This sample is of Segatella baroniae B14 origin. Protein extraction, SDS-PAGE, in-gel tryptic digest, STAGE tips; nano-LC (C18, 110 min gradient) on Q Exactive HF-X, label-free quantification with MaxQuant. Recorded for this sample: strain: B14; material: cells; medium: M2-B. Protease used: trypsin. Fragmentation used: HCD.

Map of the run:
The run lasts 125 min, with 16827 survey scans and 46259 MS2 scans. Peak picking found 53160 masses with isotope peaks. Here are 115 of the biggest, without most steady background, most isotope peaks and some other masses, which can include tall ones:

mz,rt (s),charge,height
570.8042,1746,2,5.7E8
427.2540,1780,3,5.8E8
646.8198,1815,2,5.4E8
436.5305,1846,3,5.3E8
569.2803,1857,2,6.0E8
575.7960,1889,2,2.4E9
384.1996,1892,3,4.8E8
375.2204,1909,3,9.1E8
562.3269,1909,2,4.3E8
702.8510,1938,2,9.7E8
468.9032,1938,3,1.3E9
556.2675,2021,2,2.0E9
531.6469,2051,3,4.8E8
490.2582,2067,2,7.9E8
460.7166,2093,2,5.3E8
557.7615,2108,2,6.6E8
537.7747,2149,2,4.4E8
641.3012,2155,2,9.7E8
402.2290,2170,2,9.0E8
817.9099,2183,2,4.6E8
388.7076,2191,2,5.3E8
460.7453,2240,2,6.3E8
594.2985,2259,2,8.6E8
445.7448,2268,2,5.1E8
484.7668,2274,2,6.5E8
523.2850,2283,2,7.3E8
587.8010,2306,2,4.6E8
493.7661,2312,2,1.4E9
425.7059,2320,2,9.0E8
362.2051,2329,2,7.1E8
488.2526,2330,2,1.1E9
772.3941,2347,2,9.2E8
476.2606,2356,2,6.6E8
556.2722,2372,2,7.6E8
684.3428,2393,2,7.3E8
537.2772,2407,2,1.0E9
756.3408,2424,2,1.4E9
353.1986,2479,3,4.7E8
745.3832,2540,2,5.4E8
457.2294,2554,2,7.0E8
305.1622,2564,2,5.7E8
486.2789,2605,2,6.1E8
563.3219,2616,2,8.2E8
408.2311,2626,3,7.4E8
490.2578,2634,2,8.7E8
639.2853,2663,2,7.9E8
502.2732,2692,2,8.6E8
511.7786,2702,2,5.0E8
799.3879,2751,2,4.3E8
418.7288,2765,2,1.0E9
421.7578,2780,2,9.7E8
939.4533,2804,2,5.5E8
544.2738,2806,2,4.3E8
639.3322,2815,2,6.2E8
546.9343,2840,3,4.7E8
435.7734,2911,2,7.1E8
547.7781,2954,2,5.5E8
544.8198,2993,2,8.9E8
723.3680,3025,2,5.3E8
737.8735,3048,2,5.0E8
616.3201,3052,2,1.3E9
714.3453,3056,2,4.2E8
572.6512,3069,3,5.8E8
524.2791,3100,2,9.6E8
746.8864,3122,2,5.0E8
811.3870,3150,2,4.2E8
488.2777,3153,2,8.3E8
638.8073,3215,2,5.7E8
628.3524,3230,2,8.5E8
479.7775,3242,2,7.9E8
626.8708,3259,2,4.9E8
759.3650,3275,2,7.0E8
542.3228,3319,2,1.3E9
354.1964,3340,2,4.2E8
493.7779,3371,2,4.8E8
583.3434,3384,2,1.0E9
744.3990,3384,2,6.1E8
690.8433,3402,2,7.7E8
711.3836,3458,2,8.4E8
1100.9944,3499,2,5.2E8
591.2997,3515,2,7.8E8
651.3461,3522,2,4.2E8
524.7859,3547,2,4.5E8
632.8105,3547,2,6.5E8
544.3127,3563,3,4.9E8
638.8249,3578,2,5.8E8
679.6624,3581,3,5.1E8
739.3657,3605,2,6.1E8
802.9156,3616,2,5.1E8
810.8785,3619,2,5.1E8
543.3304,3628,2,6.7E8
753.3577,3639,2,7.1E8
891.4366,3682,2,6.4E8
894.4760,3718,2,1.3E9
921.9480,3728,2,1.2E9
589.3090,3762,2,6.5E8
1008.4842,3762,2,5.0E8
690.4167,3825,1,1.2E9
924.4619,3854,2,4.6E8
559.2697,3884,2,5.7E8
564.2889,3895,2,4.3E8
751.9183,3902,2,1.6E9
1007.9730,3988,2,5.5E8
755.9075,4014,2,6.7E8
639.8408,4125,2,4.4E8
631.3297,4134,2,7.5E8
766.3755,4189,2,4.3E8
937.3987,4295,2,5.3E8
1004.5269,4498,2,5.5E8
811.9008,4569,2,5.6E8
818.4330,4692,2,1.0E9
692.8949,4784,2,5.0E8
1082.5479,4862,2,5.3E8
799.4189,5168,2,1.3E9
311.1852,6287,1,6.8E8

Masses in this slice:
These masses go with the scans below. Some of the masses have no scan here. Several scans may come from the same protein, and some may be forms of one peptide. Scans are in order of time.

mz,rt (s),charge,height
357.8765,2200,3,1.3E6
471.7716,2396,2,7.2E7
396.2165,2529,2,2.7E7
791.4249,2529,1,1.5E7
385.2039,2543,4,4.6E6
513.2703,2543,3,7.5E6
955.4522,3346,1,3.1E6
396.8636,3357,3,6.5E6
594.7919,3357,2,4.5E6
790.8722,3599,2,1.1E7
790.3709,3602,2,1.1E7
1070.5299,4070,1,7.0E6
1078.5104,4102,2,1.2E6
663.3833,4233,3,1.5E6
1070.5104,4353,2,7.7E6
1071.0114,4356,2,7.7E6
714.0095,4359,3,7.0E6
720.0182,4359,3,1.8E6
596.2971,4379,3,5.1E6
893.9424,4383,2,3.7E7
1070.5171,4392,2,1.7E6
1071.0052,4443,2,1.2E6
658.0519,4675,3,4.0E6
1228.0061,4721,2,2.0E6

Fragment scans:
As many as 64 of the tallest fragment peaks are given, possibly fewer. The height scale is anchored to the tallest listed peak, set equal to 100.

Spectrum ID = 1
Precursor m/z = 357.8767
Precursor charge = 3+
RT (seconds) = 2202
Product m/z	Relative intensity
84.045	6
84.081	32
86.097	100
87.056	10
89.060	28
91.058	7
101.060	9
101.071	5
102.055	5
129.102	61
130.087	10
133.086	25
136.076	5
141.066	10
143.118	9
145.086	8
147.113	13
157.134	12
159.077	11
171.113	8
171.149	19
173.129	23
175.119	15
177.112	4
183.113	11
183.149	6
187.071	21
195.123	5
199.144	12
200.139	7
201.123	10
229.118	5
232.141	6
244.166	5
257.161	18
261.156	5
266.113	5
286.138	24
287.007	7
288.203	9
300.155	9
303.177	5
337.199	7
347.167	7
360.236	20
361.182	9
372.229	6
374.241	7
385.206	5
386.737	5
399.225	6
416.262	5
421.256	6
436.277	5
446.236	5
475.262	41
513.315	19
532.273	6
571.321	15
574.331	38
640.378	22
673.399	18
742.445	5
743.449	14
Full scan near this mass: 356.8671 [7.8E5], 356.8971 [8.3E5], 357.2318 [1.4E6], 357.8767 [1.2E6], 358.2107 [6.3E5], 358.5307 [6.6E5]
Candidates:
- LGEVVVN(deam)GRK | near certain
From: TonB-dependent siderophore receptor (PBR_0438, D8DUF8, Segatella baroniae)
Labelled peaks: imm E-H2O = 84.045 | imm K-NH3 = 84.081 | imm L/I = 86.097 | imm E = 102.055 | y(1)-H2O = 129.102 | y(1)-NH3 = 130.087 | a(2) = 143.118 | y(1) = 147.113 | b(2) = 171.113 | internal GEV = 286.138 | b(3) = 300.155 | y(6)(2+) = 337.199 | y(3) = 360.236 | internal GEVV = 385.206 | y(7)(2+) = 386.737 | b(4) = 399.225 | y(4) = 475.262 | y(5) = 574.331 | y(6) = 673.399

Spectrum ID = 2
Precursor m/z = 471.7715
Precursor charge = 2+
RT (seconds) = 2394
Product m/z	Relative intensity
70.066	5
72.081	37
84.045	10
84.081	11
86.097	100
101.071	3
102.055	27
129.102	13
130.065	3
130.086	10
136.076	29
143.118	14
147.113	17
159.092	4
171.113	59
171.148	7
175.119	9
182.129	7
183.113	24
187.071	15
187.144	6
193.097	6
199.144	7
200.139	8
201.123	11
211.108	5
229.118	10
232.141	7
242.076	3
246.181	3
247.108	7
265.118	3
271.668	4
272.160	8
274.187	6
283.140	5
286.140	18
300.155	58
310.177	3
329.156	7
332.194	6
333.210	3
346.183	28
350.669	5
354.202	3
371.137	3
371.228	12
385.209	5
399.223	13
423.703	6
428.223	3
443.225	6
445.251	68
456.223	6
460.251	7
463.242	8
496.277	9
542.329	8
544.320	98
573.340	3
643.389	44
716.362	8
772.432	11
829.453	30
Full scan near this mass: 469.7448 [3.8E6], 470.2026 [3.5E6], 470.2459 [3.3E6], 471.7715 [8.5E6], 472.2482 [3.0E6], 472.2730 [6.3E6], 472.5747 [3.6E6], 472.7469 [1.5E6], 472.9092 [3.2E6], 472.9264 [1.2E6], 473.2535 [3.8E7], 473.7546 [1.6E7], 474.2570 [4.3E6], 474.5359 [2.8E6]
Against scan 1, the neutral mass is about 129.08 Da lighter. Recurring here: scan 1's b(2), b(3) and b(4). Moved by the same mass: that scan's y(4) to 346.183 (y(3) here), y(5) to 445.251 (y(4) here), y(6) to 544.320 (y(5) here).
Candidates:
- LGEVVVNGR | near certain
From: TonB-dependent siderophore receptor (PBR_0438, D8DUF8, Segatella baroniae)
Labelled peaks: imm V = 72.081 | imm E-H2O = 84.045 | imm L/I = 86.097 | imm E = 102.055 | a(2) = 143.118 | b(2) = 171.113 | internal VV-CO = 171.148 | y(1) = 175.119 | internal GE = 187.071 | internal VV = 199.144 | internal EV-CO = 201.123 | internal EV-H2O = 211.108 | internal EV = 229.118 | y(2) = 232.141 | a(3) = 272.160 | internal GEV = 286.140 | b(3) = 300.155 | y(3)-NH3 = 329.156 | y(3) = 346.183 | a(4) = 371.228 | internal GEVV = 385.209 | b(4) = 399.223 | y(4)-NH3 = 428.223 | y(4) = 445.251 | y(5) = 544.320 | y(6) = 643.389 | y(7) = 772.432 | y(8) = 829.453

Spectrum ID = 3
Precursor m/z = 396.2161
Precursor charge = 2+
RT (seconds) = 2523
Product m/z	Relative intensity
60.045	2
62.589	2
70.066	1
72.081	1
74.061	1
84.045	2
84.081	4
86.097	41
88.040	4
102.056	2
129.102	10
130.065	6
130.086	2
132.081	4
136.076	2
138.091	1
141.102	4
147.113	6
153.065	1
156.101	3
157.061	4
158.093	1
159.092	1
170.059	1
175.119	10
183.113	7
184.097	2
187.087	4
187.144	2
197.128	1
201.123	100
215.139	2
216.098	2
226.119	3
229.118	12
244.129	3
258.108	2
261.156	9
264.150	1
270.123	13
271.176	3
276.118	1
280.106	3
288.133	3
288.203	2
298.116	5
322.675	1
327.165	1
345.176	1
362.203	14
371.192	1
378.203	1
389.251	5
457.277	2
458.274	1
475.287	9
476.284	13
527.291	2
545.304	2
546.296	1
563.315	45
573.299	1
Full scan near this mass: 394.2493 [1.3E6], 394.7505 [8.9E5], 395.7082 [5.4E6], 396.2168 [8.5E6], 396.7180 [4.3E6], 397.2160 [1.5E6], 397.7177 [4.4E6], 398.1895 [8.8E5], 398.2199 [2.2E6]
Candidates:
- DLSSTLR | very likely
From: TonB-dependent siderophore receptor (PBR_0438, D8DUF8, Segatella baroniae)
Labelled peaks: imm S = 60.045 | imm T = 74.061 | imm L/I = 86.097 | a(1) = 88.040 | y(1)-NH3 = 158.093 | y(1) = 175.119 | internal TL-CO = 187.144 | internal TL-H2O = 197.128 | a(2) = 201.123 | internal TL = 215.139 | b(2) = 229.118 | internal SST-H2O = 258.108 | y(2)-NH3 = 271.176 | internal SST = 276.118 | y(2) = 288.203 | y(3) = 389.251 | y(4)-H2O = 458.274 | y(4) = 476.284 | y(5)-H2O = 545.304 | y(5) = 563.315

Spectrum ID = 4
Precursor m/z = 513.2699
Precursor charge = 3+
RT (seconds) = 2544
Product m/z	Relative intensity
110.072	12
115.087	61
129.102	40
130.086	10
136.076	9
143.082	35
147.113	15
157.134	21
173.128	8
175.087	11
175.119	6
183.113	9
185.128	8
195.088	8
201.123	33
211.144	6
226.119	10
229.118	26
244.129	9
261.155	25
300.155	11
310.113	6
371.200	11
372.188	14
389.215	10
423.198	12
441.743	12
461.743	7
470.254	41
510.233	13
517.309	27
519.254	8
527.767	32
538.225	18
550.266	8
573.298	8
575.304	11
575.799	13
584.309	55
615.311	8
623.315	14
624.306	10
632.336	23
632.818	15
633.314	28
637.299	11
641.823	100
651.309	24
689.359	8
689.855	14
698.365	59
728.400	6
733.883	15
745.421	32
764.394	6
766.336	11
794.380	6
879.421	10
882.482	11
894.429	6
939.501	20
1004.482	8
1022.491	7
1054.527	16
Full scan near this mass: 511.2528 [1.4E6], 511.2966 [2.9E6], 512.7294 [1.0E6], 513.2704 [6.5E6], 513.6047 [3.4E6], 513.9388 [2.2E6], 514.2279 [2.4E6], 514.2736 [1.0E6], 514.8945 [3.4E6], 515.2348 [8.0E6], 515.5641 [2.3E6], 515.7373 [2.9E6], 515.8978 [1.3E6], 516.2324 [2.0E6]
Candidates:
- AALDLDGHLDKQNK | near certain
From: TonB-dependent siderophore receptor (PBR_0438, D8DUF8, Segatella baroniae)
Labelled peaks: imm H = 110.072 | a(2) = 115.087 | y(1)-H2O = 129.102 | y(1)-NH3 = 130.086 | b(2) = 143.082 | y(1) = 147.113 | internal AL-CO = 157.134 | internal AL = 185.128 | internal GH = 195.088 | internal LD-CO = 201.123 | internal LD = 229.118 | y(2)-NH3 = 244.129 | y(2) = 261.155 | internal ALD = 300.155 | internal DGH = 310.113 | y(3)-NH3 = 372.188 | y(3) = 389.215 | internal LDGH = 423.198 | y(7)(2+) = 441.743 | y(8)-NH3(2+) = 461.743 | y(8)(2+) = 470.254 | y(4) = 517.309 | y(9)-NH3(2+) = 519.254 | y(9)(2+) = 527.767 | b(11)(2+) = 575.304 | y(10)-NH3(2+) = 575.799 | y(10)(2+) = 584.309 | y(5)-NH3 = 615.311 | y(5) = 632.336 | y(11)-H2O(2+) = 632.818 | y(11)-NH3(2+) = 633.314 | y(11)(2+) = 641.823 | y(12)-H2O(2+) = 689.359 | y(12)-NH3(2+) = 689.855 | y(12)(2+) = 698.365 | y(6)-NH3 = 728.400 | y(13)(2+) = 733.883 | y(6) = 745.421 | y(7) = 882.482 | y(8) = 939.501 | y(9) = 1054.527

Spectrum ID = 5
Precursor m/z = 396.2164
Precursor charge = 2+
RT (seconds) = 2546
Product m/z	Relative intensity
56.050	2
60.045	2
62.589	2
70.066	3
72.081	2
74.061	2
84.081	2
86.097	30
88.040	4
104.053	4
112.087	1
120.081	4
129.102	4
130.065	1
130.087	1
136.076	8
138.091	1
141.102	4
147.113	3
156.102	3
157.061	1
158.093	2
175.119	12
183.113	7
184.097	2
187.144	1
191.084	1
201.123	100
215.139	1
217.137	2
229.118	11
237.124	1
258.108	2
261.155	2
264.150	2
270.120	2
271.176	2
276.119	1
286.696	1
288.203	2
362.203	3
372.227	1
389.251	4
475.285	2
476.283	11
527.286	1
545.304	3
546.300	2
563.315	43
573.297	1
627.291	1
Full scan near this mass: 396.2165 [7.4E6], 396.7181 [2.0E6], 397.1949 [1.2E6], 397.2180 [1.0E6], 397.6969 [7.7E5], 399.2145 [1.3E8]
The same precursor as scan 3 and at about the same time. Recurring here: scan 3's b(2), y(1), y(2), y(3), y(4) and y(5).
Candidates:
- DLSSTLR | very likely
From: TonB-dependent siderophore receptor (PBR_0438, D8DUF8, Segatella baroniae)
Labelled peaks: imm S = 60.045 | imm T = 74.061 | imm L/I = 86.097 | a(1) = 88.040 | imm R-NH3 = 112.087 | y(1)-NH3 = 158.093 | y(1) = 175.119 | internal TL-CO = 187.144 | a(2) = 201.123 | internal TL = 215.139 | b(2) = 229.118 | internal SST-H2O = 258.108 | y(2)-NH3 = 271.176 | internal SST = 276.119 | y(2) = 288.203 | y(3)-NH3 = 372.227 | y(3) = 389.251 | y(4) = 476.283 | y(5)-H2O = 545.304 | y(5) = 563.315

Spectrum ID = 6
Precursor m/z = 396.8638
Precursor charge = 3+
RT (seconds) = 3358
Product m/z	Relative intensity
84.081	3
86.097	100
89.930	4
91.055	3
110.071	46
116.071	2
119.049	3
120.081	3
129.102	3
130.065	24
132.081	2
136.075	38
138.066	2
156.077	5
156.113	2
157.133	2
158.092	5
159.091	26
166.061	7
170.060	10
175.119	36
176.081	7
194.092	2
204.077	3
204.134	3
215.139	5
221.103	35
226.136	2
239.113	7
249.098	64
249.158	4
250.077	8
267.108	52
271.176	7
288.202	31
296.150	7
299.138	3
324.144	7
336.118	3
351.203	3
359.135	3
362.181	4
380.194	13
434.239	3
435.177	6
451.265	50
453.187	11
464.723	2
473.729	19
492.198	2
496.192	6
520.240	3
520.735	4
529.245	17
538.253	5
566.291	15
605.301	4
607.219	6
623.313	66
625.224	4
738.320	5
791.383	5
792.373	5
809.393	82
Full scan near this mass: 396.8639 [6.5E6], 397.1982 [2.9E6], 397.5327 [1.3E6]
Candidates:
- LEHWGDYLR | near certain
From: TonB-dependent siderophore receptor (PBR_0438, D8DUF8, Segatella baroniae)
Labelled peaks: imm L/I = 86.097 | imm H = 110.071 | imm Y = 136.075 | y(1)-NH3 = 158.092 | imm W = 159.091 | y(1) = 175.119 | a(2) = 215.139 | y(3)(2+) = 226.136 | internal EH-CO = 239.113 | internal EH-H2O = 249.098 | internal EH = 267.108 | y(2)-NH3 = 271.176 | y(2) = 288.202 | internal HW-CO = 296.150 | internal HW = 324.144 | internal GDY = 336.118 | internal WGD = 359.135 | b(3)-H2O = 362.181 | b(3) = 380.194 | y(3)-NH3 = 434.239 | internal EHW-H2O = 435.177 | y(3) = 451.265 | internal EHW = 453.187 | y(7)-H2O(2+) = 464.723 | y(7)(2+) = 473.729 | internal HWGD = 496.192 | y(8)-H2O(2+) = 529.245 | y(8)(2+) = 538.253 | y(4) = 566.291 | y(5)-H2O = 605.301 | y(5) = 623.313 | b(6) = 738.320 | y(6)-H2O = 791.383 | y(6)-NH3 = 792.373 | y(6) = 809.393

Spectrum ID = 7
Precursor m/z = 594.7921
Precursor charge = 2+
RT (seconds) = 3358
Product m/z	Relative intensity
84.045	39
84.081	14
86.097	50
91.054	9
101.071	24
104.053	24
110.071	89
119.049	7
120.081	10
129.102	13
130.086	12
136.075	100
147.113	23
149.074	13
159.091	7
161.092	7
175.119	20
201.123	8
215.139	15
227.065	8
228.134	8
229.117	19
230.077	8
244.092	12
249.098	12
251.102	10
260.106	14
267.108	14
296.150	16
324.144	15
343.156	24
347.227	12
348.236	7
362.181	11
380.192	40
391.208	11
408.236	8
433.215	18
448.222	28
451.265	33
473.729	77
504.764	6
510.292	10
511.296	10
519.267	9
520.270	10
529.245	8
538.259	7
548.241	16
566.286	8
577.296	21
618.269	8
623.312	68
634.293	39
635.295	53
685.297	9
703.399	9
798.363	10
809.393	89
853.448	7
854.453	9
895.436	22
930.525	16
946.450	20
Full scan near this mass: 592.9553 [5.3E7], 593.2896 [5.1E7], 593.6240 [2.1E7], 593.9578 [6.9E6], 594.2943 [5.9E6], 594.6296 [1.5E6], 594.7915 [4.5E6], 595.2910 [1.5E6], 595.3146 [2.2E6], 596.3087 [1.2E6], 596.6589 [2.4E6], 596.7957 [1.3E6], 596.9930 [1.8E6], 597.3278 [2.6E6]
The same neutral mass as scan 6, in a different charge state and at about the same time. Recurring here: scan 6's b(3), y(1), y(3), y(4), y(5), y(6) and y(7)(2+).
Candidates:
- LEHWGDYLR | near certain
From: TonB-dependent siderophore receptor (PBR_0438, D8DUF8, Segatella baroniae)
Labelled peaks: imm E-H2O = 84.045 | imm L/I = 86.097 | imm H = 110.071 | imm Y = 136.075 | imm W = 159.091 | y(1) = 175.119 | a(2) = 215.139 | internal EH-H2O = 249.098 | internal EH = 267.108 | internal HW-CO = 296.150 | internal HW = 324.144 | b(3)-H2O = 362.181 | b(3) = 380.192 | y(3) = 451.265 | y(7)(2+) = 473.729 | y(8)-H2O(2+) = 529.245 | y(4) = 566.286 | y(5) = 623.312 | y(6) = 809.393 | y(7) = 946.450

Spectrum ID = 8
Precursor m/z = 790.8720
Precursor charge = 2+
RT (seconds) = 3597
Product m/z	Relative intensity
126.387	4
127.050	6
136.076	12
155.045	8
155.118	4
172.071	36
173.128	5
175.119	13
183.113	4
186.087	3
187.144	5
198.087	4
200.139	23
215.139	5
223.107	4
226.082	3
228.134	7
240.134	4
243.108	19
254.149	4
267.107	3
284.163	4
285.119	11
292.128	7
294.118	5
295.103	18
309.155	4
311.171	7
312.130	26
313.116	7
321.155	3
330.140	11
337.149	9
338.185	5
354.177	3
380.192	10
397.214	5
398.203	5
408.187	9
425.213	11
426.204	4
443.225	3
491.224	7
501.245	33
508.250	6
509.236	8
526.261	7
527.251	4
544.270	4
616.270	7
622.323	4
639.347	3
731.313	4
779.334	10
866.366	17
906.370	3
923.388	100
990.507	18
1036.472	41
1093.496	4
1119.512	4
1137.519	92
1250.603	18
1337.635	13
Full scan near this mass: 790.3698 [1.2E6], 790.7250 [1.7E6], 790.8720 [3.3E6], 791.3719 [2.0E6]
Candidates:
- GNASITLGSYDYYR via the M+1 peak | near certain
From: TonB-dependent siderophore receptor (PBR_0438, D8DUF8, Segatella baroniae)
Labelled peaks: imm Y = 136.076 | b(2)-NH3 = 155.045 | b(2) = 172.071 | y(1) = 175.119 | internal NA = 186.087 | internal IT-CO = 187.144 | internal IT = 215.139 | b(3)-NH3 = 226.082 | b(3) = 243.108 | b(4)-H2O = 312.130 | b(4)-NH3 = 313.116 | y(2)-NH3 = 321.155 | b(4) = 330.140 | y(2) = 338.185 | b(5)-H2O = 425.213 | b(5) = 443.225 | y(3) = 501.245 | b(6)-H2O = 526.261 | b(6)-NH3 = 527.251 | b(6) = 544.270 | y(4) = 616.270 | b(7)-H2O = 639.347 | y(5) = 779.334 | y(6) = 866.366 | y(7) = 923.388 | y(8) = 1036.472 | y(9)-H2O = 1119.512 | y(9) = 1137.519 | y(10) = 1250.603 | y(11) = 1337.635

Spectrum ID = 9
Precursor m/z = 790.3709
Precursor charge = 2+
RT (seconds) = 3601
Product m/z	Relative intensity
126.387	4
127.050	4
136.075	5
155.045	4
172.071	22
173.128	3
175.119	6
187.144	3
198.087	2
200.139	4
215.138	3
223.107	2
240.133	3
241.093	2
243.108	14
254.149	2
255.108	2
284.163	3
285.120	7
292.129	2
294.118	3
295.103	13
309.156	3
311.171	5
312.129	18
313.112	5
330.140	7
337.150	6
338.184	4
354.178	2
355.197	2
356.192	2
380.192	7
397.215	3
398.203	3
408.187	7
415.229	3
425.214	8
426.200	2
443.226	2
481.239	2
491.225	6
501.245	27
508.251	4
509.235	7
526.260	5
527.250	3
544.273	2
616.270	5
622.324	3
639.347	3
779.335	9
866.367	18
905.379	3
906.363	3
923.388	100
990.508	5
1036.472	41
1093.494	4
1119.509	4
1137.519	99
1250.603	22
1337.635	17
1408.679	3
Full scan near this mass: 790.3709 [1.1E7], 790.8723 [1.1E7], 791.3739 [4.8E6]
Candidates:
- GNASITLGSYDYYR | near certain
From: TonB-dependent siderophore receptor (PBR_0438, D8DUF8, Segatella baroniae)
Labelled peaks: imm Y = 136.075 | b(2)-NH3 = 155.045 | b(2) = 172.071 | y(1) = 175.119 | internal IT-CO = 187.144 | internal IT = 215.138 | b(3) = 243.108 | b(4)-H2O = 312.129 | b(4)-NH3 = 313.112 | b(4) = 330.140 | y(2) = 338.184 | a(5) = 415.229 | b(5)-H2O = 425.214 | b(5)-NH3 = 426.200 | b(5) = 443.226 | y(3) = 501.245 | b(6)-H2O = 526.260 | b(6)-NH3 = 527.250 | b(6) = 544.273 | y(4) = 616.270 | b(7)-H2O = 639.347 | y(5) = 779.335 | y(6) = 866.367 | y(7)-H2O = 905.379 | y(7)-NH3 = 906.363 | y(7) = 923.388 | y(8) = 1036.472 | y(9)-H2O = 1119.509 | y(9) = 1137.519 | y(10) = 1250.603 | y(11) = 1337.635 | y(12) = 1408.679

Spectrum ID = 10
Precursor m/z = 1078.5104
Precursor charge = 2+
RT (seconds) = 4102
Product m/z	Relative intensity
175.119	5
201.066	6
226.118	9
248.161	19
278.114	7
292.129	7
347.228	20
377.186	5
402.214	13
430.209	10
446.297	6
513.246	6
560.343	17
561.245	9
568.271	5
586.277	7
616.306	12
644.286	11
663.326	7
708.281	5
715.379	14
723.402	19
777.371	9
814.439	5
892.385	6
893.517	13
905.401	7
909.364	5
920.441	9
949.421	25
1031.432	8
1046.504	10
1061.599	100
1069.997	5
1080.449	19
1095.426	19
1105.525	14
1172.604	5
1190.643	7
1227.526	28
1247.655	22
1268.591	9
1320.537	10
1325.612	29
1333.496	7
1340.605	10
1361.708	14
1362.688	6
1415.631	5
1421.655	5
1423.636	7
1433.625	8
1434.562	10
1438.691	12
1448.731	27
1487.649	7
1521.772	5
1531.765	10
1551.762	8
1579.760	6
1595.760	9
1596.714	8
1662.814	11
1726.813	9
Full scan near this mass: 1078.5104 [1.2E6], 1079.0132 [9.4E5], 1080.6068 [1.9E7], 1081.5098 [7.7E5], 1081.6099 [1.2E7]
Candidates:
- GPAGFMM(ox)SNGEPAGLYNVVTK | very likely
- GPAGFM(ox)MSNGEPAGLYNVVTK | long shot
Same sequence; the site is what is uncertain.
From: TonB-dependent siderophore receptor (PBR_0438, D8DUF8, Segatella baroniae)
Labelled peaks under the best match: b(3) = 226.118 | y(2) = 248.161 | internal YN = 278.114 | y(3) = 347.228 | a(5) = 402.214 | b(5) = 430.209 | y(4) = 446.297 | y(5) = 560.343 | b(6) = 561.245 | internal PAGLYN = 616.306 | b(7)-CH4SO = 644.286 | b(7) = 708.281 | y(6) = 723.402 | y(8) = 893.517 | b(9) = 909.364 | b(11)-CH4SO = 1031.432 | y(10) = 1061.599 | precursor-NH3(2+) = 1069.997 | b(11) = 1095.426 | y(11) = 1190.643 | y(12) = 1247.655 | b(14) = 1320.537 | y(13) = 1361.708 | b(15)-H2O = 1415.631 | b(15) = 1433.625 | y(14) = 1448.731 | y(15) = 1595.760 | y(16)-CH4SO = 1662.814 | y(16) = 1726.813

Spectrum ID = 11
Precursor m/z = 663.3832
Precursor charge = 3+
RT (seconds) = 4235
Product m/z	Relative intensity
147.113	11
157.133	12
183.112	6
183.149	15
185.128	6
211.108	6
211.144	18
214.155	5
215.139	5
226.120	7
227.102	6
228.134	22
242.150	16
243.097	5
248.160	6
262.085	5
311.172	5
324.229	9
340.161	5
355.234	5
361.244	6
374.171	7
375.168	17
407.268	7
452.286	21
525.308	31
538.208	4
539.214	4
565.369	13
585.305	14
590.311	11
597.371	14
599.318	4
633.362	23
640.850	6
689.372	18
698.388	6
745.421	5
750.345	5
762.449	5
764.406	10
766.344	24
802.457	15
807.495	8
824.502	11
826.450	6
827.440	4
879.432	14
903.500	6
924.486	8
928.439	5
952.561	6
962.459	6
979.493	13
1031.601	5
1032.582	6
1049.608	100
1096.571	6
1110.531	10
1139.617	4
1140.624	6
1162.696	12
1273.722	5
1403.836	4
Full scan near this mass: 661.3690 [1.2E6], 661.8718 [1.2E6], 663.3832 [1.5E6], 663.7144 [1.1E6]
Candidates:
- LNM(ox)PIIQIPQNIHVLTK | near certain
From: TonB-dependent siderophore receptor (PBR_0438, D8DUF8, Segatella baroniae)
Labelled peaks: y(1) = 147.113 | internal PI-CO = 183.149 | b(2)-NH3 = 211.108 | internal PI = 211.144 | internal IQ-CO = 214.155 | internal LT = 215.139 | internal PQ = 226.120 | b(2) = 228.134 | internal IQ = 242.150 | y(2) = 248.160 | internal NM(ox) = 262.085 | b(3)-CH4SO = 311.172 | internal PII = 324.229 | internal PQN = 340.161 | internal IIQ = 355.234 | y(3) = 361.244 | b(3) = 375.168 | internal PIIQ = 452.286 | y(9)(2+) = 525.308 | internal PIIQI = 565.369 | b(5) = 585.305 | y(5) = 597.371 | internal PQNIHV = 689.372 | b(6) = 698.388 | b(7)-CH4SO = 762.449 | y(14)(2+) = 807.495 | y(7) = 824.502 | b(7) = 826.450 | y(8) = 952.561 | y(9)-H2O = 1031.601 | y(9)-NH3 = 1032.582 | y(9) = 1049.608 | y(10) = 1162.696 | y(11)-NH3 = 1273.722 | y(12) = 1403.836

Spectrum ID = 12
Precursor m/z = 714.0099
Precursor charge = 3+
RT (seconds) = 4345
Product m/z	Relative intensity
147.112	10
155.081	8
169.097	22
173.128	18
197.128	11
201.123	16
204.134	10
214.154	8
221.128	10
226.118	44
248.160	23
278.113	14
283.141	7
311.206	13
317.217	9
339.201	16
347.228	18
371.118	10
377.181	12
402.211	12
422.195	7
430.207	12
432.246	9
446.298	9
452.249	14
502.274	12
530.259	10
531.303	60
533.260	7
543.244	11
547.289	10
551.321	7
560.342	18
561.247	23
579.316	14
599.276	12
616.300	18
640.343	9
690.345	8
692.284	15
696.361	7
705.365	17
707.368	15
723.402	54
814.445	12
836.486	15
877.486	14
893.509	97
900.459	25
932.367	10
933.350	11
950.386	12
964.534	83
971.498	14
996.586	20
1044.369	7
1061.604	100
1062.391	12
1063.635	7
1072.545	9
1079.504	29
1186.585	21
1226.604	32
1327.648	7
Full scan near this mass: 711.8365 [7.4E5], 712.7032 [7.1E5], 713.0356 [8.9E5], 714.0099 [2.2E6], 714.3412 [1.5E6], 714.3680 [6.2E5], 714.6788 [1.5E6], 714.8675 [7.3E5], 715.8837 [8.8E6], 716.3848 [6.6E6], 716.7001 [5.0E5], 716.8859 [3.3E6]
Against scan 10, this peptide measures about 16.00 Da lighter. Shared peaks include that scan's b(6), y(2), y(3), y(4), y(5), y(6), y(8) and y(10). Shifted by that mass: that scan's b(7) to 692.284.
Candidates:
- GPAGFMMSNGEPAGLYNVVTK | near certain
From: TonB-dependent siderophore receptor (PBR_0438, D8DUF8, Segatella baroniae)
Labelled peaks: y(1) = 147.112 | b(2) = 155.081 | internal PA = 169.097 | b(3) = 226.118 | y(2) = 248.160 | internal YN = 278.113 | b(4) = 283.141 | internal PAGL = 339.201 | y(3) = 347.228 | internal YNV = 377.181 | a(5) = 402.211 | b(5) = 430.207 | y(4) = 446.298 | y(10)(2+) = 531.303 | b(6)-H2O = 543.244 | y(5) = 560.342 | b(6) = 561.247 | b(7) = 692.284 | y(6) = 723.402 | y(7) = 836.486 | y(8) = 893.509 | b(10)-H2O = 932.367 | b(10)-NH3 = 933.350 | b(10) = 950.386 | y(9) = 964.534 | y(10) = 1061.604 | b(11)-NH3 = 1062.391
Probable second peptide in the scan: VTFDSGLQFDLGK [z=2] - b(2) = 201.123 | y(2) = 204.134 | y(3) = 317.217 | y(4) = 432.246 | y(5) = 579.316 | y(6) = 707.368 | y(11) = 1226.604 | y(12) = 1327.648

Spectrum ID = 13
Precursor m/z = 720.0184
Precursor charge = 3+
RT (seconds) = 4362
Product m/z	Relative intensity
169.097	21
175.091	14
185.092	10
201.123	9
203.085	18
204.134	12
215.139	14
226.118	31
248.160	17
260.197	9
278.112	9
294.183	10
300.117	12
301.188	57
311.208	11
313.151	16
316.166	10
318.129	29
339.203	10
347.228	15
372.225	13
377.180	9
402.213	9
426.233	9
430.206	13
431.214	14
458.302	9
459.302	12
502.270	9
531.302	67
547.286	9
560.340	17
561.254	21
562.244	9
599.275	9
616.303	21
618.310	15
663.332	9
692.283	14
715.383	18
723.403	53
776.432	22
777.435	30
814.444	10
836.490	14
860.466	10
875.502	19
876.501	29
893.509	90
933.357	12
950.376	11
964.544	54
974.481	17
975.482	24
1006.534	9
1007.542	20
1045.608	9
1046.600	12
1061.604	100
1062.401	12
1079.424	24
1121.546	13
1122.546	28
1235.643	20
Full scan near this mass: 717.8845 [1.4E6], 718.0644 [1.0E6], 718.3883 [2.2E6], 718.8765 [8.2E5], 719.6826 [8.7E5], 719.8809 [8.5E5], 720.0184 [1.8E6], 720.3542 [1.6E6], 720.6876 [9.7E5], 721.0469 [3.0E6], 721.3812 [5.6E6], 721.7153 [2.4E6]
Candidates:
- GPAGFMM(ox)SNGEPAGLYNVVTK via the M+2 peak | likely
- GPAGFMM(ox)SN(deam)GEPAGLYNVVTK via the M+1 peak | long shot
- GPAGFM(ox)MSNGEPAGLYNVVTK via the M+2 peak | long shot
From: TonB-dependent siderophore receptor (PBR_0438, D8DUF8, Segatella baroniae)
Labelled peaks under the best match: internal PA = 169.097 | internal VT = 201.123 | y(4)-NH3(2+) = 215.139 | b(3) = 226.118 | y(2) = 248.160 | internal YN = 278.112 | internal PAGL = 339.203 | y(3) = 347.228 | internal YNV = 377.180 | a(5) = 402.213 | b(5) = 430.206 | y(10)(2+) = 531.302 | y(5) = 560.340 | b(6) = 561.254 | y(6) = 723.403 | y(7) = 836.490 | y(8)-H2O = 875.502 | y(8)-H2O isotope = 876.501 | y(8) = 893.509 | y(9) = 964.544 | y(10) = 1061.604

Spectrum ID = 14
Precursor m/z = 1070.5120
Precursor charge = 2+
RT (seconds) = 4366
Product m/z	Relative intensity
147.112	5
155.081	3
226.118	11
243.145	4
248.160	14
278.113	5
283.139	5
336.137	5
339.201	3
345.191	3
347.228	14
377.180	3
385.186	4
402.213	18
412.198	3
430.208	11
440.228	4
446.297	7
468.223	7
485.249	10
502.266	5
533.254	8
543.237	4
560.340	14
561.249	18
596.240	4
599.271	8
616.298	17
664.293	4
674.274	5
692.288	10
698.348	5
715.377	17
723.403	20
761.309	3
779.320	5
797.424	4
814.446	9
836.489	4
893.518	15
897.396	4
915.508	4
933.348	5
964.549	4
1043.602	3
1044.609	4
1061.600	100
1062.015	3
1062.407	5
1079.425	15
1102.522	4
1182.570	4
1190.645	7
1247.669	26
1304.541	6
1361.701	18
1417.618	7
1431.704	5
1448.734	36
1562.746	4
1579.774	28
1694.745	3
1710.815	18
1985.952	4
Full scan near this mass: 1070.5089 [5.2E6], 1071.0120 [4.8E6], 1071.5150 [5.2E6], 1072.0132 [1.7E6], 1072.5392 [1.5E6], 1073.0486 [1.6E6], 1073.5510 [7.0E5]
Same neutral mass as scan 12, at another charge and at about the same time. The peaks in common include that scan's y(3), y(4), y(5), y(6), y(7), y(8), y(9) and y(10).
Candidates:
- GPAGFMMSNGEPAGLYNVVTK | near certain
From: TonB-dependent siderophore receptor (PBR_0438, D8DUF8, Segatella baroniae)
Labelled peaks: y(1) = 147.112 | b(2) = 155.081 | b(3) = 226.118 | y(2) = 248.160 | internal YN = 278.113 | b(4) = 283.139 | internal GFM = 336.137 | internal PAGL = 339.201 | y(3) = 347.228 | internal YNV = 377.180 | a(5) = 402.213 | b(5)-H2O = 412.198 | b(5) = 430.208 | y(4) = 446.297 | internal PAGLY = 502.266 | a(6) = 533.254 | b(6)-H2O = 543.237 | y(5) = 560.340 | b(6) = 561.249 | a(7) = 664.293 | b(7)-H2O = 674.274 | b(7) = 692.288 | y(6) = 723.403 | b(8)-H2O = 761.309 | b(8) = 779.320 | y(7) = 836.489 | y(8) = 893.518 | b(10)-NH3 = 933.348 | y(9) = 964.549 | y(10) = 1061.600 | b(11)-NH3 = 1062.407 | b(11) = 1079.425 | y(11) = 1190.645 | y(12) = 1247.669 | b(14) = 1304.541 | y(13) = 1361.701 | b(15) = 1417.618 | y(14)-NH3 = 1431.704 | y(14) = 1448.734 | y(15)-NH3 = 1562.746 | y(15) = 1579.774 | b(17) = 1694.745 | y(16) = 1710.815 | y(19) = 1985.952

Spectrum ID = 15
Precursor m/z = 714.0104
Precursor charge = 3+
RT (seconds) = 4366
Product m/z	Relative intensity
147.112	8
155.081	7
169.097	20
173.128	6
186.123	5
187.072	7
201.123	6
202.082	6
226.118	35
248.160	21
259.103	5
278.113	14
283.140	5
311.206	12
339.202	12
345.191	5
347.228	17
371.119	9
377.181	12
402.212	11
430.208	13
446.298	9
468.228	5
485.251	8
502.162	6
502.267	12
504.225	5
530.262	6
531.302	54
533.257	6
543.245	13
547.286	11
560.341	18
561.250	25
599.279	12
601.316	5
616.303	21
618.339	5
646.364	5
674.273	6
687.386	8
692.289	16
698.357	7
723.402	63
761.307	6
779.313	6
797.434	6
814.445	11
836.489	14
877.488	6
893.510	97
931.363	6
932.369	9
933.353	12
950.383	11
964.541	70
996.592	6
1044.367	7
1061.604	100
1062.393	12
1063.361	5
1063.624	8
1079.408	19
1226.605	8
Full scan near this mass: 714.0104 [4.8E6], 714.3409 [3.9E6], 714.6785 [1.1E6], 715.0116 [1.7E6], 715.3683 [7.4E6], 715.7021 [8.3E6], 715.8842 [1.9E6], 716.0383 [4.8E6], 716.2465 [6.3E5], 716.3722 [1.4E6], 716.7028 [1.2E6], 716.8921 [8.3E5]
Same neutral mass as scan 14, in a different charge state and at about the same time. Shared peaks include scan 14's y(3), y(4), y(5), y(6), y(7), y(8), y(9) and y(10).
Candidates:
- GPAGFMMSNGEPAGLYNVVTK | near certain
From: TonB-dependent siderophore receptor (PBR_0438, D8DUF8, Segatella baroniae)
Labelled peaks: y(1) = 147.112 | b(2) = 155.081 | internal PA = 169.097 | internal VT-CO = 173.128 | internal GE = 187.072 | internal VT = 201.123 | internal SN = 202.082 | b(3) = 226.118 | y(2) = 248.160 | internal SNG = 259.103 | internal YN = 278.113 | b(4) = 283.140 | internal PAGL = 339.202 | y(3) = 347.228 | internal YNV = 377.181 | a(5) = 402.212 | b(5) = 430.208 | y(4) = 446.298 | internal PAGLY = 502.267 | internal PAGFM = 504.225 | y(10)(2+) = 531.302 | a(6) = 533.257 | b(6)-H2O = 543.245 | y(5) = 560.341 | b(6) = 561.250 | b(7)-H2O = 674.273 | b(7) = 692.289 | y(6) = 723.402 | b(8)-H2O = 761.307 | b(8) = 779.313 | y(7) = 836.489 | y(8) = 893.510 | b(10)-H2O = 932.369 | b(10)-NH3 = 933.353 | b(10) = 950.383 | y(9) = 964.541 | y(10) = 1061.604 | b(11)-NH3 = 1062.393

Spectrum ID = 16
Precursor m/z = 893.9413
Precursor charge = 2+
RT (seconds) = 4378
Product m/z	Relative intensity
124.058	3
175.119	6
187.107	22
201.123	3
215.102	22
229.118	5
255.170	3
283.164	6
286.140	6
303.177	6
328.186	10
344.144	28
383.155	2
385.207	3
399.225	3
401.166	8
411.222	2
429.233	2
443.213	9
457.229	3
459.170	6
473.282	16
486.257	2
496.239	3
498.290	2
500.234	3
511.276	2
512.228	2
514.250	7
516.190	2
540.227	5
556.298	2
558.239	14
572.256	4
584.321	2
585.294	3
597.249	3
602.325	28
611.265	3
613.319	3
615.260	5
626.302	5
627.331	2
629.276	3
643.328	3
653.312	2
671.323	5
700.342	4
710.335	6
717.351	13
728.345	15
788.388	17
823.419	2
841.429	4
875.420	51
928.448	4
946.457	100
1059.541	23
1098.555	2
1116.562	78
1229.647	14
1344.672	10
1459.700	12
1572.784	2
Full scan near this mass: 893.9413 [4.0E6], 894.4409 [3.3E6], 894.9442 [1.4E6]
Candidates:
- DVLDDLGIASADEGIQR | near certain
From: TonB-dependent siderophore receptor (PBR_0438, D8DUF8, Segatella baroniae)
Labelled peaks: y(1) = 175.119 | a(2) = 187.107 | internal LD-CO = 201.123 | b(2) = 215.102 | internal LD = 229.118 | internal DLG = 286.140 | y(2) = 303.177 | b(3) = 328.186 | internal LDD = 344.144 | internal DLGI = 399.225 | internal DDLG = 401.166 | b(4) = 443.213 | internal LDDL = 457.229 | y(4) = 473.282 | b(5)-H2O = 540.227 | b(5) = 558.239 | y(5)-NH3 = 585.294 | y(5) = 602.325 | a(6) = 643.328 | b(6)-H2O = 653.312 | b(6) = 671.323 | b(7)-H2O = 710.335 | y(6) = 717.351 | b(7) = 728.345 | y(7) = 788.388 | b(8)-H2O = 823.419 | b(8) = 841.429 | y(8) = 875.420 | y(9)-H2O = 928.448 | y(9) = 946.457 | y(10) = 1059.541 | y(11)-H2O = 1098.555 | y(11) = 1116.562 | y(12) = 1229.647 | y(13) = 1344.672 | y(14) = 1459.700 | y(15) = 1572.784

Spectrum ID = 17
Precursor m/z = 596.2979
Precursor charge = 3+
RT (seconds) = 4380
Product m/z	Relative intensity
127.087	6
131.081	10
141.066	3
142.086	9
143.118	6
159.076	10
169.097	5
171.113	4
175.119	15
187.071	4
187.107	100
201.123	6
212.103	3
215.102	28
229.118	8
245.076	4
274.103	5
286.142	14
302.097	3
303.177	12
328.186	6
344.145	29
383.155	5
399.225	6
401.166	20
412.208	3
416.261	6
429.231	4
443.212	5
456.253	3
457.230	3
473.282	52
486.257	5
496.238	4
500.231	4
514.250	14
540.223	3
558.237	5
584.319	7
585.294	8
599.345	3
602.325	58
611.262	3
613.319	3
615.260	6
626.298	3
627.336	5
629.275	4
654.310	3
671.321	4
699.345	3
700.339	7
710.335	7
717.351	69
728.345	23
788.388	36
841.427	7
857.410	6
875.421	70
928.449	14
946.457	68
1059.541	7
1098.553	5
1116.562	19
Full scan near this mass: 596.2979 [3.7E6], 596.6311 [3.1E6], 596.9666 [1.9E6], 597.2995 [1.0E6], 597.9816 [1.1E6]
The same neutral mass as scan 16, at another charge and at about the same time. Shared peaks include that scan's y(4), y(5), y(6), y(7), y(8), y(9), y(10) and y(11).
Candidates:
- DVLDDLGIASADEGIQR | near certain
From: TonB-dependent siderophore receptor (PBR_0438, D8DUF8, Segatella baroniae)
Labelled peaks: internal AS-CO = 131.081 | internal AS-H2O = 141.066 | internal LG-CO = 143.118 | internal AS = 159.076 | internal LG = 171.113 | y(1) = 175.119 | internal AD = 187.071 | a(2) = 187.107 | internal LD-CO = 201.123 | b(2) = 215.102 | internal LD = 229.118 | internal DE = 245.076 | internal SAD = 274.103 | internal DEG = 302.097 | y(2) = 303.177 | b(3) = 328.186 | internal LDD = 344.145 | internal DLGI = 399.225 | internal DDLG = 401.166 | y(3) = 416.261 | b(4) = 443.212 | y(4)-NH3 = 456.253 | internal LDDL = 457.230 | y(4) = 473.282 | b(5)-H2O = 540.223 | b(5) = 558.237 | y(5)-H2O = 584.319 | y(5)-NH3 = 585.294 | y(5) = 602.325 | b(6) = 671.321 | y(6)-H2O = 699.345 | b(7)-H2O = 710.335 | y(6) = 717.351 | b(7) = 728.345 | y(7) = 788.388 | b(8) = 841.427 | y(8)-H2O = 857.410 | y(8) = 875.421 | y(9)-H2O = 928.449 | y(9) = 946.457 | y(10) = 1059.541 | y(11)-H2O = 1098.553 | y(11) = 1116.562

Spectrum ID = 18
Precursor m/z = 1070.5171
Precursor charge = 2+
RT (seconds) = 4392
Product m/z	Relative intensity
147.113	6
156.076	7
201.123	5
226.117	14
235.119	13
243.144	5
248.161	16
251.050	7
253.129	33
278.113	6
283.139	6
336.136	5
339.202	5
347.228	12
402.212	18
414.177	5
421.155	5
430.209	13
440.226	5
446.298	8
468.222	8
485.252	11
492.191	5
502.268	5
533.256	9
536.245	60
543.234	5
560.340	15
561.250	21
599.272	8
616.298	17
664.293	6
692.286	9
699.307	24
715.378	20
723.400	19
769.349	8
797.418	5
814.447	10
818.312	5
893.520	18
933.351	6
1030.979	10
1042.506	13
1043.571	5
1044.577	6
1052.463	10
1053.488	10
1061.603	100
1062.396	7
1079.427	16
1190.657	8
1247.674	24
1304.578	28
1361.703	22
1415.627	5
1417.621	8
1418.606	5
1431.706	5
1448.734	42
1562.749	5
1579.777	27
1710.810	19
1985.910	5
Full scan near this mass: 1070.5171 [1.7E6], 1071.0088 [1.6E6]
Same precursor as scan 14 and at about the same time. Recurring here: that scan's y(8), y(10), y(11), y(12), y(13), y(14), y(15) and y(16).
Candidates:
- GPAGFMMSNGEPAGLYNVVTK | near certain
From: TonB-dependent siderophore receptor (PBR_0438, D8DUF8, Segatella baroniae)
Labelled peaks: y(1) = 147.113 | internal VT = 201.123 | b(3) = 226.117 | y(2) = 248.161 | internal YN = 278.113 | b(4) = 283.139 | internal GFM = 336.136 | internal PAGL = 339.202 | y(3) = 347.228 | a(5) = 402.212 | b(5) = 430.209 | y(4) = 446.298 | internal PAGLY = 502.268 | a(6) = 533.256 | b(6)-H2O = 543.234 | y(5) = 560.340 | b(6) = 561.250 | a(7) = 664.293 | b(7) = 692.286 | y(6) = 723.400 | y(8) = 893.520 | b(10)-NH3 = 933.351 | y(10)-H2O = 1043.571 | y(10)-NH3 = 1044.577 | y(10) = 1061.603 | b(11)-NH3 = 1062.396 | b(11) = 1079.427 | y(11) = 1190.657 | y(12) = 1247.674 | y(13) = 1361.703 | b(15) = 1417.621 | y(14)-NH3 = 1431.706 | y(14) = 1448.734 | y(15)-NH3 = 1562.749 | y(15) = 1579.777 | y(16) = 1710.810

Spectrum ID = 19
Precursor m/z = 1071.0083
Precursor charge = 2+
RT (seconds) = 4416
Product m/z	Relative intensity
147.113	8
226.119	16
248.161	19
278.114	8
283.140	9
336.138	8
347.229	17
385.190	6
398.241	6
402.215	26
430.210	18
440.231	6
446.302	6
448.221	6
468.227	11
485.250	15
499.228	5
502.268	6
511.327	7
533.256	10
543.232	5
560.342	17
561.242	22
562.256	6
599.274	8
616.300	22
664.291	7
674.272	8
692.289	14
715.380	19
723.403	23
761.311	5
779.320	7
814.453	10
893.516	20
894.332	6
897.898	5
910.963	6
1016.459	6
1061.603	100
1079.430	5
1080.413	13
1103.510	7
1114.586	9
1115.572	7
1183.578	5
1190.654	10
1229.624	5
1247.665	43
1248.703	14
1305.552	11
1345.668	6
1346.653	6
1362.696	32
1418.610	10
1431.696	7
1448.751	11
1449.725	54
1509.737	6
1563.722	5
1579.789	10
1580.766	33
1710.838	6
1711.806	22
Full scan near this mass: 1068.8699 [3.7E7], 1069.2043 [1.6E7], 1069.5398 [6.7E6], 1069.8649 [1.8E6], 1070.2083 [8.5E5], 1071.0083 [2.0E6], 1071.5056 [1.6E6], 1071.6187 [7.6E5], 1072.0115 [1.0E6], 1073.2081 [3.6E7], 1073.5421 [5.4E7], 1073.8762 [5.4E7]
Compared with scan 18, the neutral mass is about 0.98 Da heavier. Recurring here: that scan's y(3), y(4), y(5), y(6), y(8), y(10), y(11) and y(12). Moved by the same mass: that scan's b(11) to 1080.413, b(15) to 1418.610, y(13) to 1362.696, y(14) to 1449.725, y(15) to 1580.766.
Candidates:
- GPAGFMMSN(deam)GEPAGLYNVVTK | near certain
From: TonB-dependent siderophore receptor (PBR_0438, D8DUF8, Segatella baroniae)
Labelled peaks: y(1) = 147.113 | b(3) = 226.119 | y(2) = 248.161 | internal YN = 278.114 | b(4) = 283.140 | internal GFM = 336.138 | y(3) = 347.229 | a(5) = 402.215 | b(5) = 430.210 | y(4) = 446.302 | internal GLYN = 448.221 | internal PAGLY = 502.268 | y(5) = 560.342 | a(7) = 664.291 | b(7)-H2O = 674.272 | b(7) = 692.289 | y(6) = 723.403 | b(8)-H2O = 761.311 | b(8) = 779.320 | y(8) = 893.516 | y(10) = 1061.603 | b(11) = 1080.413 | y(11) = 1190.654 | y(12) = 1247.665 | y(13)-NH3 = 1345.668 | y(13) = 1362.696 | b(15) = 1418.610 | y(14) = 1449.725 | y(15)-NH3 = 1563.722 | y(15) = 1580.766 | y(16) = 1711.806

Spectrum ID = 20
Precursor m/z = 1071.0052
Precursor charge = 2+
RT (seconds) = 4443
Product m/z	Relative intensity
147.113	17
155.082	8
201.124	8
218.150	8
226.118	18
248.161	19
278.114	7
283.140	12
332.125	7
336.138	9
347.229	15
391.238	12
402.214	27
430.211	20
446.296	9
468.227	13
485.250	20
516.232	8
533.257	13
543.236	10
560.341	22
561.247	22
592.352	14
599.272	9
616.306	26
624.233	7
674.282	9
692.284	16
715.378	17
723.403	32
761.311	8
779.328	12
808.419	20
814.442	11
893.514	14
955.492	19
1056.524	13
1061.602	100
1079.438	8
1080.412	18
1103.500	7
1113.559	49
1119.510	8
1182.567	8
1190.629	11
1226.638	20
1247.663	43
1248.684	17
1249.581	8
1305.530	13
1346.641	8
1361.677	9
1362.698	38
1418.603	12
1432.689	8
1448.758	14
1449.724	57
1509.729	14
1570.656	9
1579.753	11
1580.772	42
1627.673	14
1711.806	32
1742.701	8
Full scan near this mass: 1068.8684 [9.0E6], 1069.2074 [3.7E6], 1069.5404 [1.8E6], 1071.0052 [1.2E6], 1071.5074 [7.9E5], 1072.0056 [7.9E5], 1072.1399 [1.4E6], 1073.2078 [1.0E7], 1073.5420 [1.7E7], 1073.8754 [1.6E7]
Same precursor as scan 19 and at about the same time. The peaks in common include that scan's y(8), y(10), y(11), y(12), y(13), y(14), y(15) and y(16).
Candidates:
- GPAGFMMSN(deam)GEPAGLYNVVTK | near certain
From: TonB-dependent siderophore receptor (PBR_0438, D8DUF8, Segatella baroniae)
Labelled peaks: y(1) = 147.113 | b(2) = 155.082 | internal VT = 201.124 | b(3) = 226.118 | y(2) = 248.161 | internal YN = 278.114 | b(4) = 283.140 | internal GFM = 336.138 | y(3) = 347.229 | a(5) = 402.214 | b(5) = 430.211 | y(4) = 446.296 | a(6) = 533.257 | b(6)-H2O = 543.236 | y(5) = 560.341 | b(6) = 561.247 | internal PAGLYN = 616.306 | b(7)-H2O = 674.282 | b(7) = 692.284 | y(6) = 723.403 | b(8)-H2O = 761.311 | b(8) = 779.328 | y(8) = 893.514 | y(10) = 1061.602 | b(11) = 1080.412 | y(11) = 1190.629 | y(12) = 1247.663 | b(14) = 1305.530 | y(13) = 1362.698 | b(15) = 1418.603 | y(14)-NH3 = 1432.689 | y(14) = 1449.724 | y(15) = 1580.772 | y(16) = 1711.806

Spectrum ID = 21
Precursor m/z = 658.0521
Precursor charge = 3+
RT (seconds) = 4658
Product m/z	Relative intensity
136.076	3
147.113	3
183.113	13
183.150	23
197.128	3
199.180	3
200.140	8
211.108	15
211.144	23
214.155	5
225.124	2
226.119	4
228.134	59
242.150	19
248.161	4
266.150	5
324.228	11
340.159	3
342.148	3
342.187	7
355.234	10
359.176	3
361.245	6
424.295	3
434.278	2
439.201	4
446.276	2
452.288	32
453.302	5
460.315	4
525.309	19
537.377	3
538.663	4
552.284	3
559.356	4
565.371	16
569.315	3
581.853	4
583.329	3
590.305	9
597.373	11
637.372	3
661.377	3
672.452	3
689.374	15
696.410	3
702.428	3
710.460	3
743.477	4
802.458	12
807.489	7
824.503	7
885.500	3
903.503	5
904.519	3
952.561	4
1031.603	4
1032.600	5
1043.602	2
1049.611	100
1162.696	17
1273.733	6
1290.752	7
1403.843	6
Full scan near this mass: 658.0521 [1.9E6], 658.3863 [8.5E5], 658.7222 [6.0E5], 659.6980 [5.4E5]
Relative to scan 11, this peptide measures about 15.99 Da lighter. Recurring here: scan 11's y(5), y(7), y(8), y(9), y(9)(2+), y(10), y(12) and y(14)(2+). Shifted by that mass: scan 11's b(3) to 359.176, b(5) to 569.315.
Candidates:
- LNMPIIQIPQNIHVLTK | near certain
From: TonB-dependent siderophore receptor (PBR_0438, D8DUF8, Segatella baroniae)
Labelled peaks: y(1) = 147.113 | internal PI-CO = 183.150 | a(2) = 200.140 | b(2)-NH3 = 211.108 | internal PI = 211.144 | internal IQ-CO = 214.155 | internal PQ = 226.119 | b(2) = 228.134 | internal IQ = 242.150 | y(2) = 248.161 | internal PII = 324.228 | internal PQN = 340.159 | b(3)-NH3 = 342.148 | internal MPI = 342.187 | internal IIQ = 355.234 | b(3) = 359.176 | y(3) = 361.245 | b(4)-NH3 = 439.201 | internal PIIQ = 452.288 | y(4) = 460.315 | y(9)(2+) = 525.309 | y(14)(3+) = 538.663 | b(5)-NH3 = 552.284 | internal PIIQI = 565.371 | b(5) = 569.315 | y(10)(2+) = 581.853 | internal PQNIH = 590.305 | y(5) = 597.373 | y(11)-NH3(2+) = 637.372 | internal PQNIHV = 689.374 | y(12)(2+) = 702.428 | y(6) = 710.460 | y(14)(2+) = 807.489 | y(7) = 824.503 | b(16)-H2O(2+) = 904.519 | y(8) = 952.561 | y(9)-H2O = 1031.603 | y(9)-H2O isotope = 1032.600 | y(9) = 1049.611 | y(10) = 1162.696 | y(11)-NH3 = 1273.733 | y(11) = 1290.752 | y(12) = 1403.843

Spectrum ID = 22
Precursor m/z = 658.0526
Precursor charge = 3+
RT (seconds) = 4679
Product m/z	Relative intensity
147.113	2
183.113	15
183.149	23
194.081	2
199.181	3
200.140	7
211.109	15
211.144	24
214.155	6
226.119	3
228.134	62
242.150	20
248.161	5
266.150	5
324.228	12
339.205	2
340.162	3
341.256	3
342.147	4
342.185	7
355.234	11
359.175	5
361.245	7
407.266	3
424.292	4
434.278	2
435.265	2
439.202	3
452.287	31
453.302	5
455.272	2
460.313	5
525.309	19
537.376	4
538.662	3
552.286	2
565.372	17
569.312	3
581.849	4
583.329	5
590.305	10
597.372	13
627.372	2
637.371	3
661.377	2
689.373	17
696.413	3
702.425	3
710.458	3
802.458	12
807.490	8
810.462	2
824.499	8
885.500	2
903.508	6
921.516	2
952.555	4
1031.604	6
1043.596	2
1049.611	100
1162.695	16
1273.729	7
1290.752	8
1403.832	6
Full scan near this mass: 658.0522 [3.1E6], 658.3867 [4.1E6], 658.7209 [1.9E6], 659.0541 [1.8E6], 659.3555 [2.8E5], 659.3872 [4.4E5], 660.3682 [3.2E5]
Same precursor as scan 21 and at about the same time. The peaks in common include that scan's y(9)(2+), y(10), y(10)(2+), y(11), y(12), y(12)(2+), y(14)(2+) and y(14)(3+).
Candidates:
- LNMPIIQIPQNIHVLTK | near certain
From: TonB-dependent siderophore receptor (PBR_0438, D8DUF8, Segatella baroniae)
Labelled peaks: y(1) = 147.113 | internal PI-CO = 183.149 | a(2) = 200.140 | b(2)-NH3 = 211.109 | internal PI = 211.144 | internal IQ-CO = 214.155 | internal PQ = 226.119 | b(2) = 228.134 | internal IQ = 242.150 | y(2) = 248.161 | internal PII = 324.228 | internal QIP = 339.205 | internal PQN = 340.162 | b(3)-NH3 = 342.147 | internal MPI = 342.185 | internal IIQ = 355.234 | b(3) = 359.175 | y(3) = 361.245 | b(4)-NH3 = 439.202 | internal PIIQ = 452.287 | internal MPII = 455.272 | y(4) = 460.313 | y(9)(2+) = 525.309 | y(14)(3+) = 538.662 | b(5)-NH3 = 552.286 | internal PIIQI = 565.372 | b(5) = 569.312 | y(10)(2+) = 581.849 | internal PQNIH = 590.305 | y(5) = 597.372 | y(11)-NH3(2+) = 637.371 | internal PQNIHV = 689.373 | y(12)(2+) = 702.425 | y(6) = 710.458 | y(14)(2+) = 807.490 | b(7) = 810.462 | y(7) = 824.499 | y(16)-NH3(2+) = 921.516 | y(8) = 952.555 | y(9)-H2O = 1031.604 | y(9) = 1049.611 | y(10) = 1162.695 | y(11)-NH3 = 1273.729 | y(11) = 1290.752 | y(12) = 1403.832

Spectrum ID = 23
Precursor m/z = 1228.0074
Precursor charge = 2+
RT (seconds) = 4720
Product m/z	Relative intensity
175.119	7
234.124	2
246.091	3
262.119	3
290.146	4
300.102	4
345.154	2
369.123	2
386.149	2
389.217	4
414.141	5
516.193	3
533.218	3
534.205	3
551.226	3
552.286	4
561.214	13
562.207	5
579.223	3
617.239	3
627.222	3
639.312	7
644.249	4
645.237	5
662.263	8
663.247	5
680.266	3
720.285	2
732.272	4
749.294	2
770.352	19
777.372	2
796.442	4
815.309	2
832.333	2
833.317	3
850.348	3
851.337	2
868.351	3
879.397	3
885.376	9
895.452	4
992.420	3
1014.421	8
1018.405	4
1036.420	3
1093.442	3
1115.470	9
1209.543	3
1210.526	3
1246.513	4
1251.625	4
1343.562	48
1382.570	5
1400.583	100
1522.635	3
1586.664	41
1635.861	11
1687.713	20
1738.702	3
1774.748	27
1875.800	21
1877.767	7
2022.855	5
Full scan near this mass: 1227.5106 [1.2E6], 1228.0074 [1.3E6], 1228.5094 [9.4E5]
Candidates:
- EGMNFTSTWGPMTEDMSYVDR via the M+1 peak | near certain
From: TonB-dependent siderophore receptor (PBR_0438, D8DUF8, Segatella baroniae)
Labelled peaks: y(1) = 175.119 | internal NF-CO = 234.124 | internal MN = 246.091 | internal NF = 262.119 | y(2) = 290.146 | b(3)-H2O = 300.102 | internal TWG = 345.154 | y(3) = 389.217 | b(4)-H2O = 414.141 | a(5) = 551.226 | y(4) = 552.286 | b(5)-H2O = 561.214 | b(5) = 579.223 | y(5) = 639.312 | b(6)-H2O = 662.263 | b(6)-NH3 = 663.247 | b(6) = 680.266 | b(7)-H2O = 749.294 | y(6) = 770.352 | b(8)-H2O = 850.348 | b(8)-NH3 = 851.337 | b(8) = 868.351 | y(7) = 885.376 | y(8) = 1014.421 | b(9)-H2O = 1036.420 | b(10)-H2O = 1093.442 | y(9) = 1115.470 | y(10) = 1246.513 | y(11) = 1343.562 | y(12)-H2O = 1382.570 | y(12) = 1400.583 | y(13) = 1586.664 | y(14) = 1687.713 | y(15) = 1774.748 | y(16) = 1875.800 | y(17) = 2022.855

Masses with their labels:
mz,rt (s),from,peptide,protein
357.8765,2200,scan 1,LGEVVVN(deam)GRK,TonB-dependent siderophore receptor (D8DUF8)
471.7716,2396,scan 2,LGEVVVNGR,TonB-dependent siderophore receptor (D8DUF8)
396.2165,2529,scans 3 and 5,DLSSTLR,TonB-dependent siderophore receptor (D8DUF8)
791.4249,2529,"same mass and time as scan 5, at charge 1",DLSSTLR,TonB-dependent siderophore receptor (D8DUF8)
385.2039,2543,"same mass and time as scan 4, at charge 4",AALDLDGHLDKQNK,TonB-dependent siderophore receptor (D8DUF8)
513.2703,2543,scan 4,AALDLDGHLDKQNK,TonB-dependent siderophore receptor (D8DUF8)
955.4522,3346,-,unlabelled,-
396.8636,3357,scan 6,LEHWGDYLR,TonB-dependent siderophore receptor (D8DUF8)
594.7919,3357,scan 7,LEHWGDYLR,TonB-dependent siderophore receptor (D8DUF8)
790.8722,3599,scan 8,GNASITLGSYDYYR via the M+1 peak,TonB-dependent siderophore receptor (D8DUF8)
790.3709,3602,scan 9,GNASITLGSYDYYR,TonB-dependent siderophore receptor (D8DUF8)
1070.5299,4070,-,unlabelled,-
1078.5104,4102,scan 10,GPAGFMM(ox)SNGEPAGLYNVVTK (site uncertain),TonB-dependent siderophore receptor (D8DUF8)
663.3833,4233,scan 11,LNM(ox)PIIQIPQNIHVLTK,TonB-dependent siderophore receptor (D8DUF8)
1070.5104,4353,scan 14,GPAGFMMSNGEPAGLYNVVTK,TonB-dependent siderophore receptor (D8DUF8)
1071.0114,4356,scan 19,GPAGFMMSN(deam)GEPAGLYNVVTK,TonB-dependent siderophore receptor (D8DUF8)
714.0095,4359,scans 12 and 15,GPAGFMMSNGEPAGLYNVVTK,TonB-dependent siderophore receptor (D8DUF8)
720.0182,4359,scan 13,GPAGFMM(ox)SNGEPAGLYNVVTK via the M+2 peak (modification uncertain),TonB-dependent siderophore receptor (D8DUF8)
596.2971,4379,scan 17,DVLDDLGIASADEGIQR,TonB-dependent siderophore receptor (D8DUF8)
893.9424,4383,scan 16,DVLDDLGIASADEGIQR,TonB-dependent siderophore receptor (D8DUF8)
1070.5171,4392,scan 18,GPAGFMMSNGEPAGLYNVVTK,TonB-dependent siderophore receptor (D8DUF8)
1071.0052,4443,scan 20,GPAGFMMSN(deam)GEPAGLYNVVTK,TonB-dependent siderophore receptor (D8DUF8)
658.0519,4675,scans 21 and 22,LNMPIIQIPQNIHVLTK,TonB-dependent siderophore receptor (D8DUF8)
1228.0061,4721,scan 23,EGMNFTSTWGPMTEDMSYVDR via the M+1 peak,TonB-dependent siderophore receptor (D8DUF8)

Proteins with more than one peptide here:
- Scans 1, 2, 3, 4, 5, 6, 7, 8, 9, 10, 11, 12, 13, 14, 15, 16, 17, 18, 19, 20, 21, 22 and 23: 10 peptides of TonB-dependent siderophore receptor (PBR_0438, D8DUF8, Segatella baroniae). These scans cover residues 48-57, 64-104, 112-120, 133-153, 159-179 and 187-214 of its 728 residues.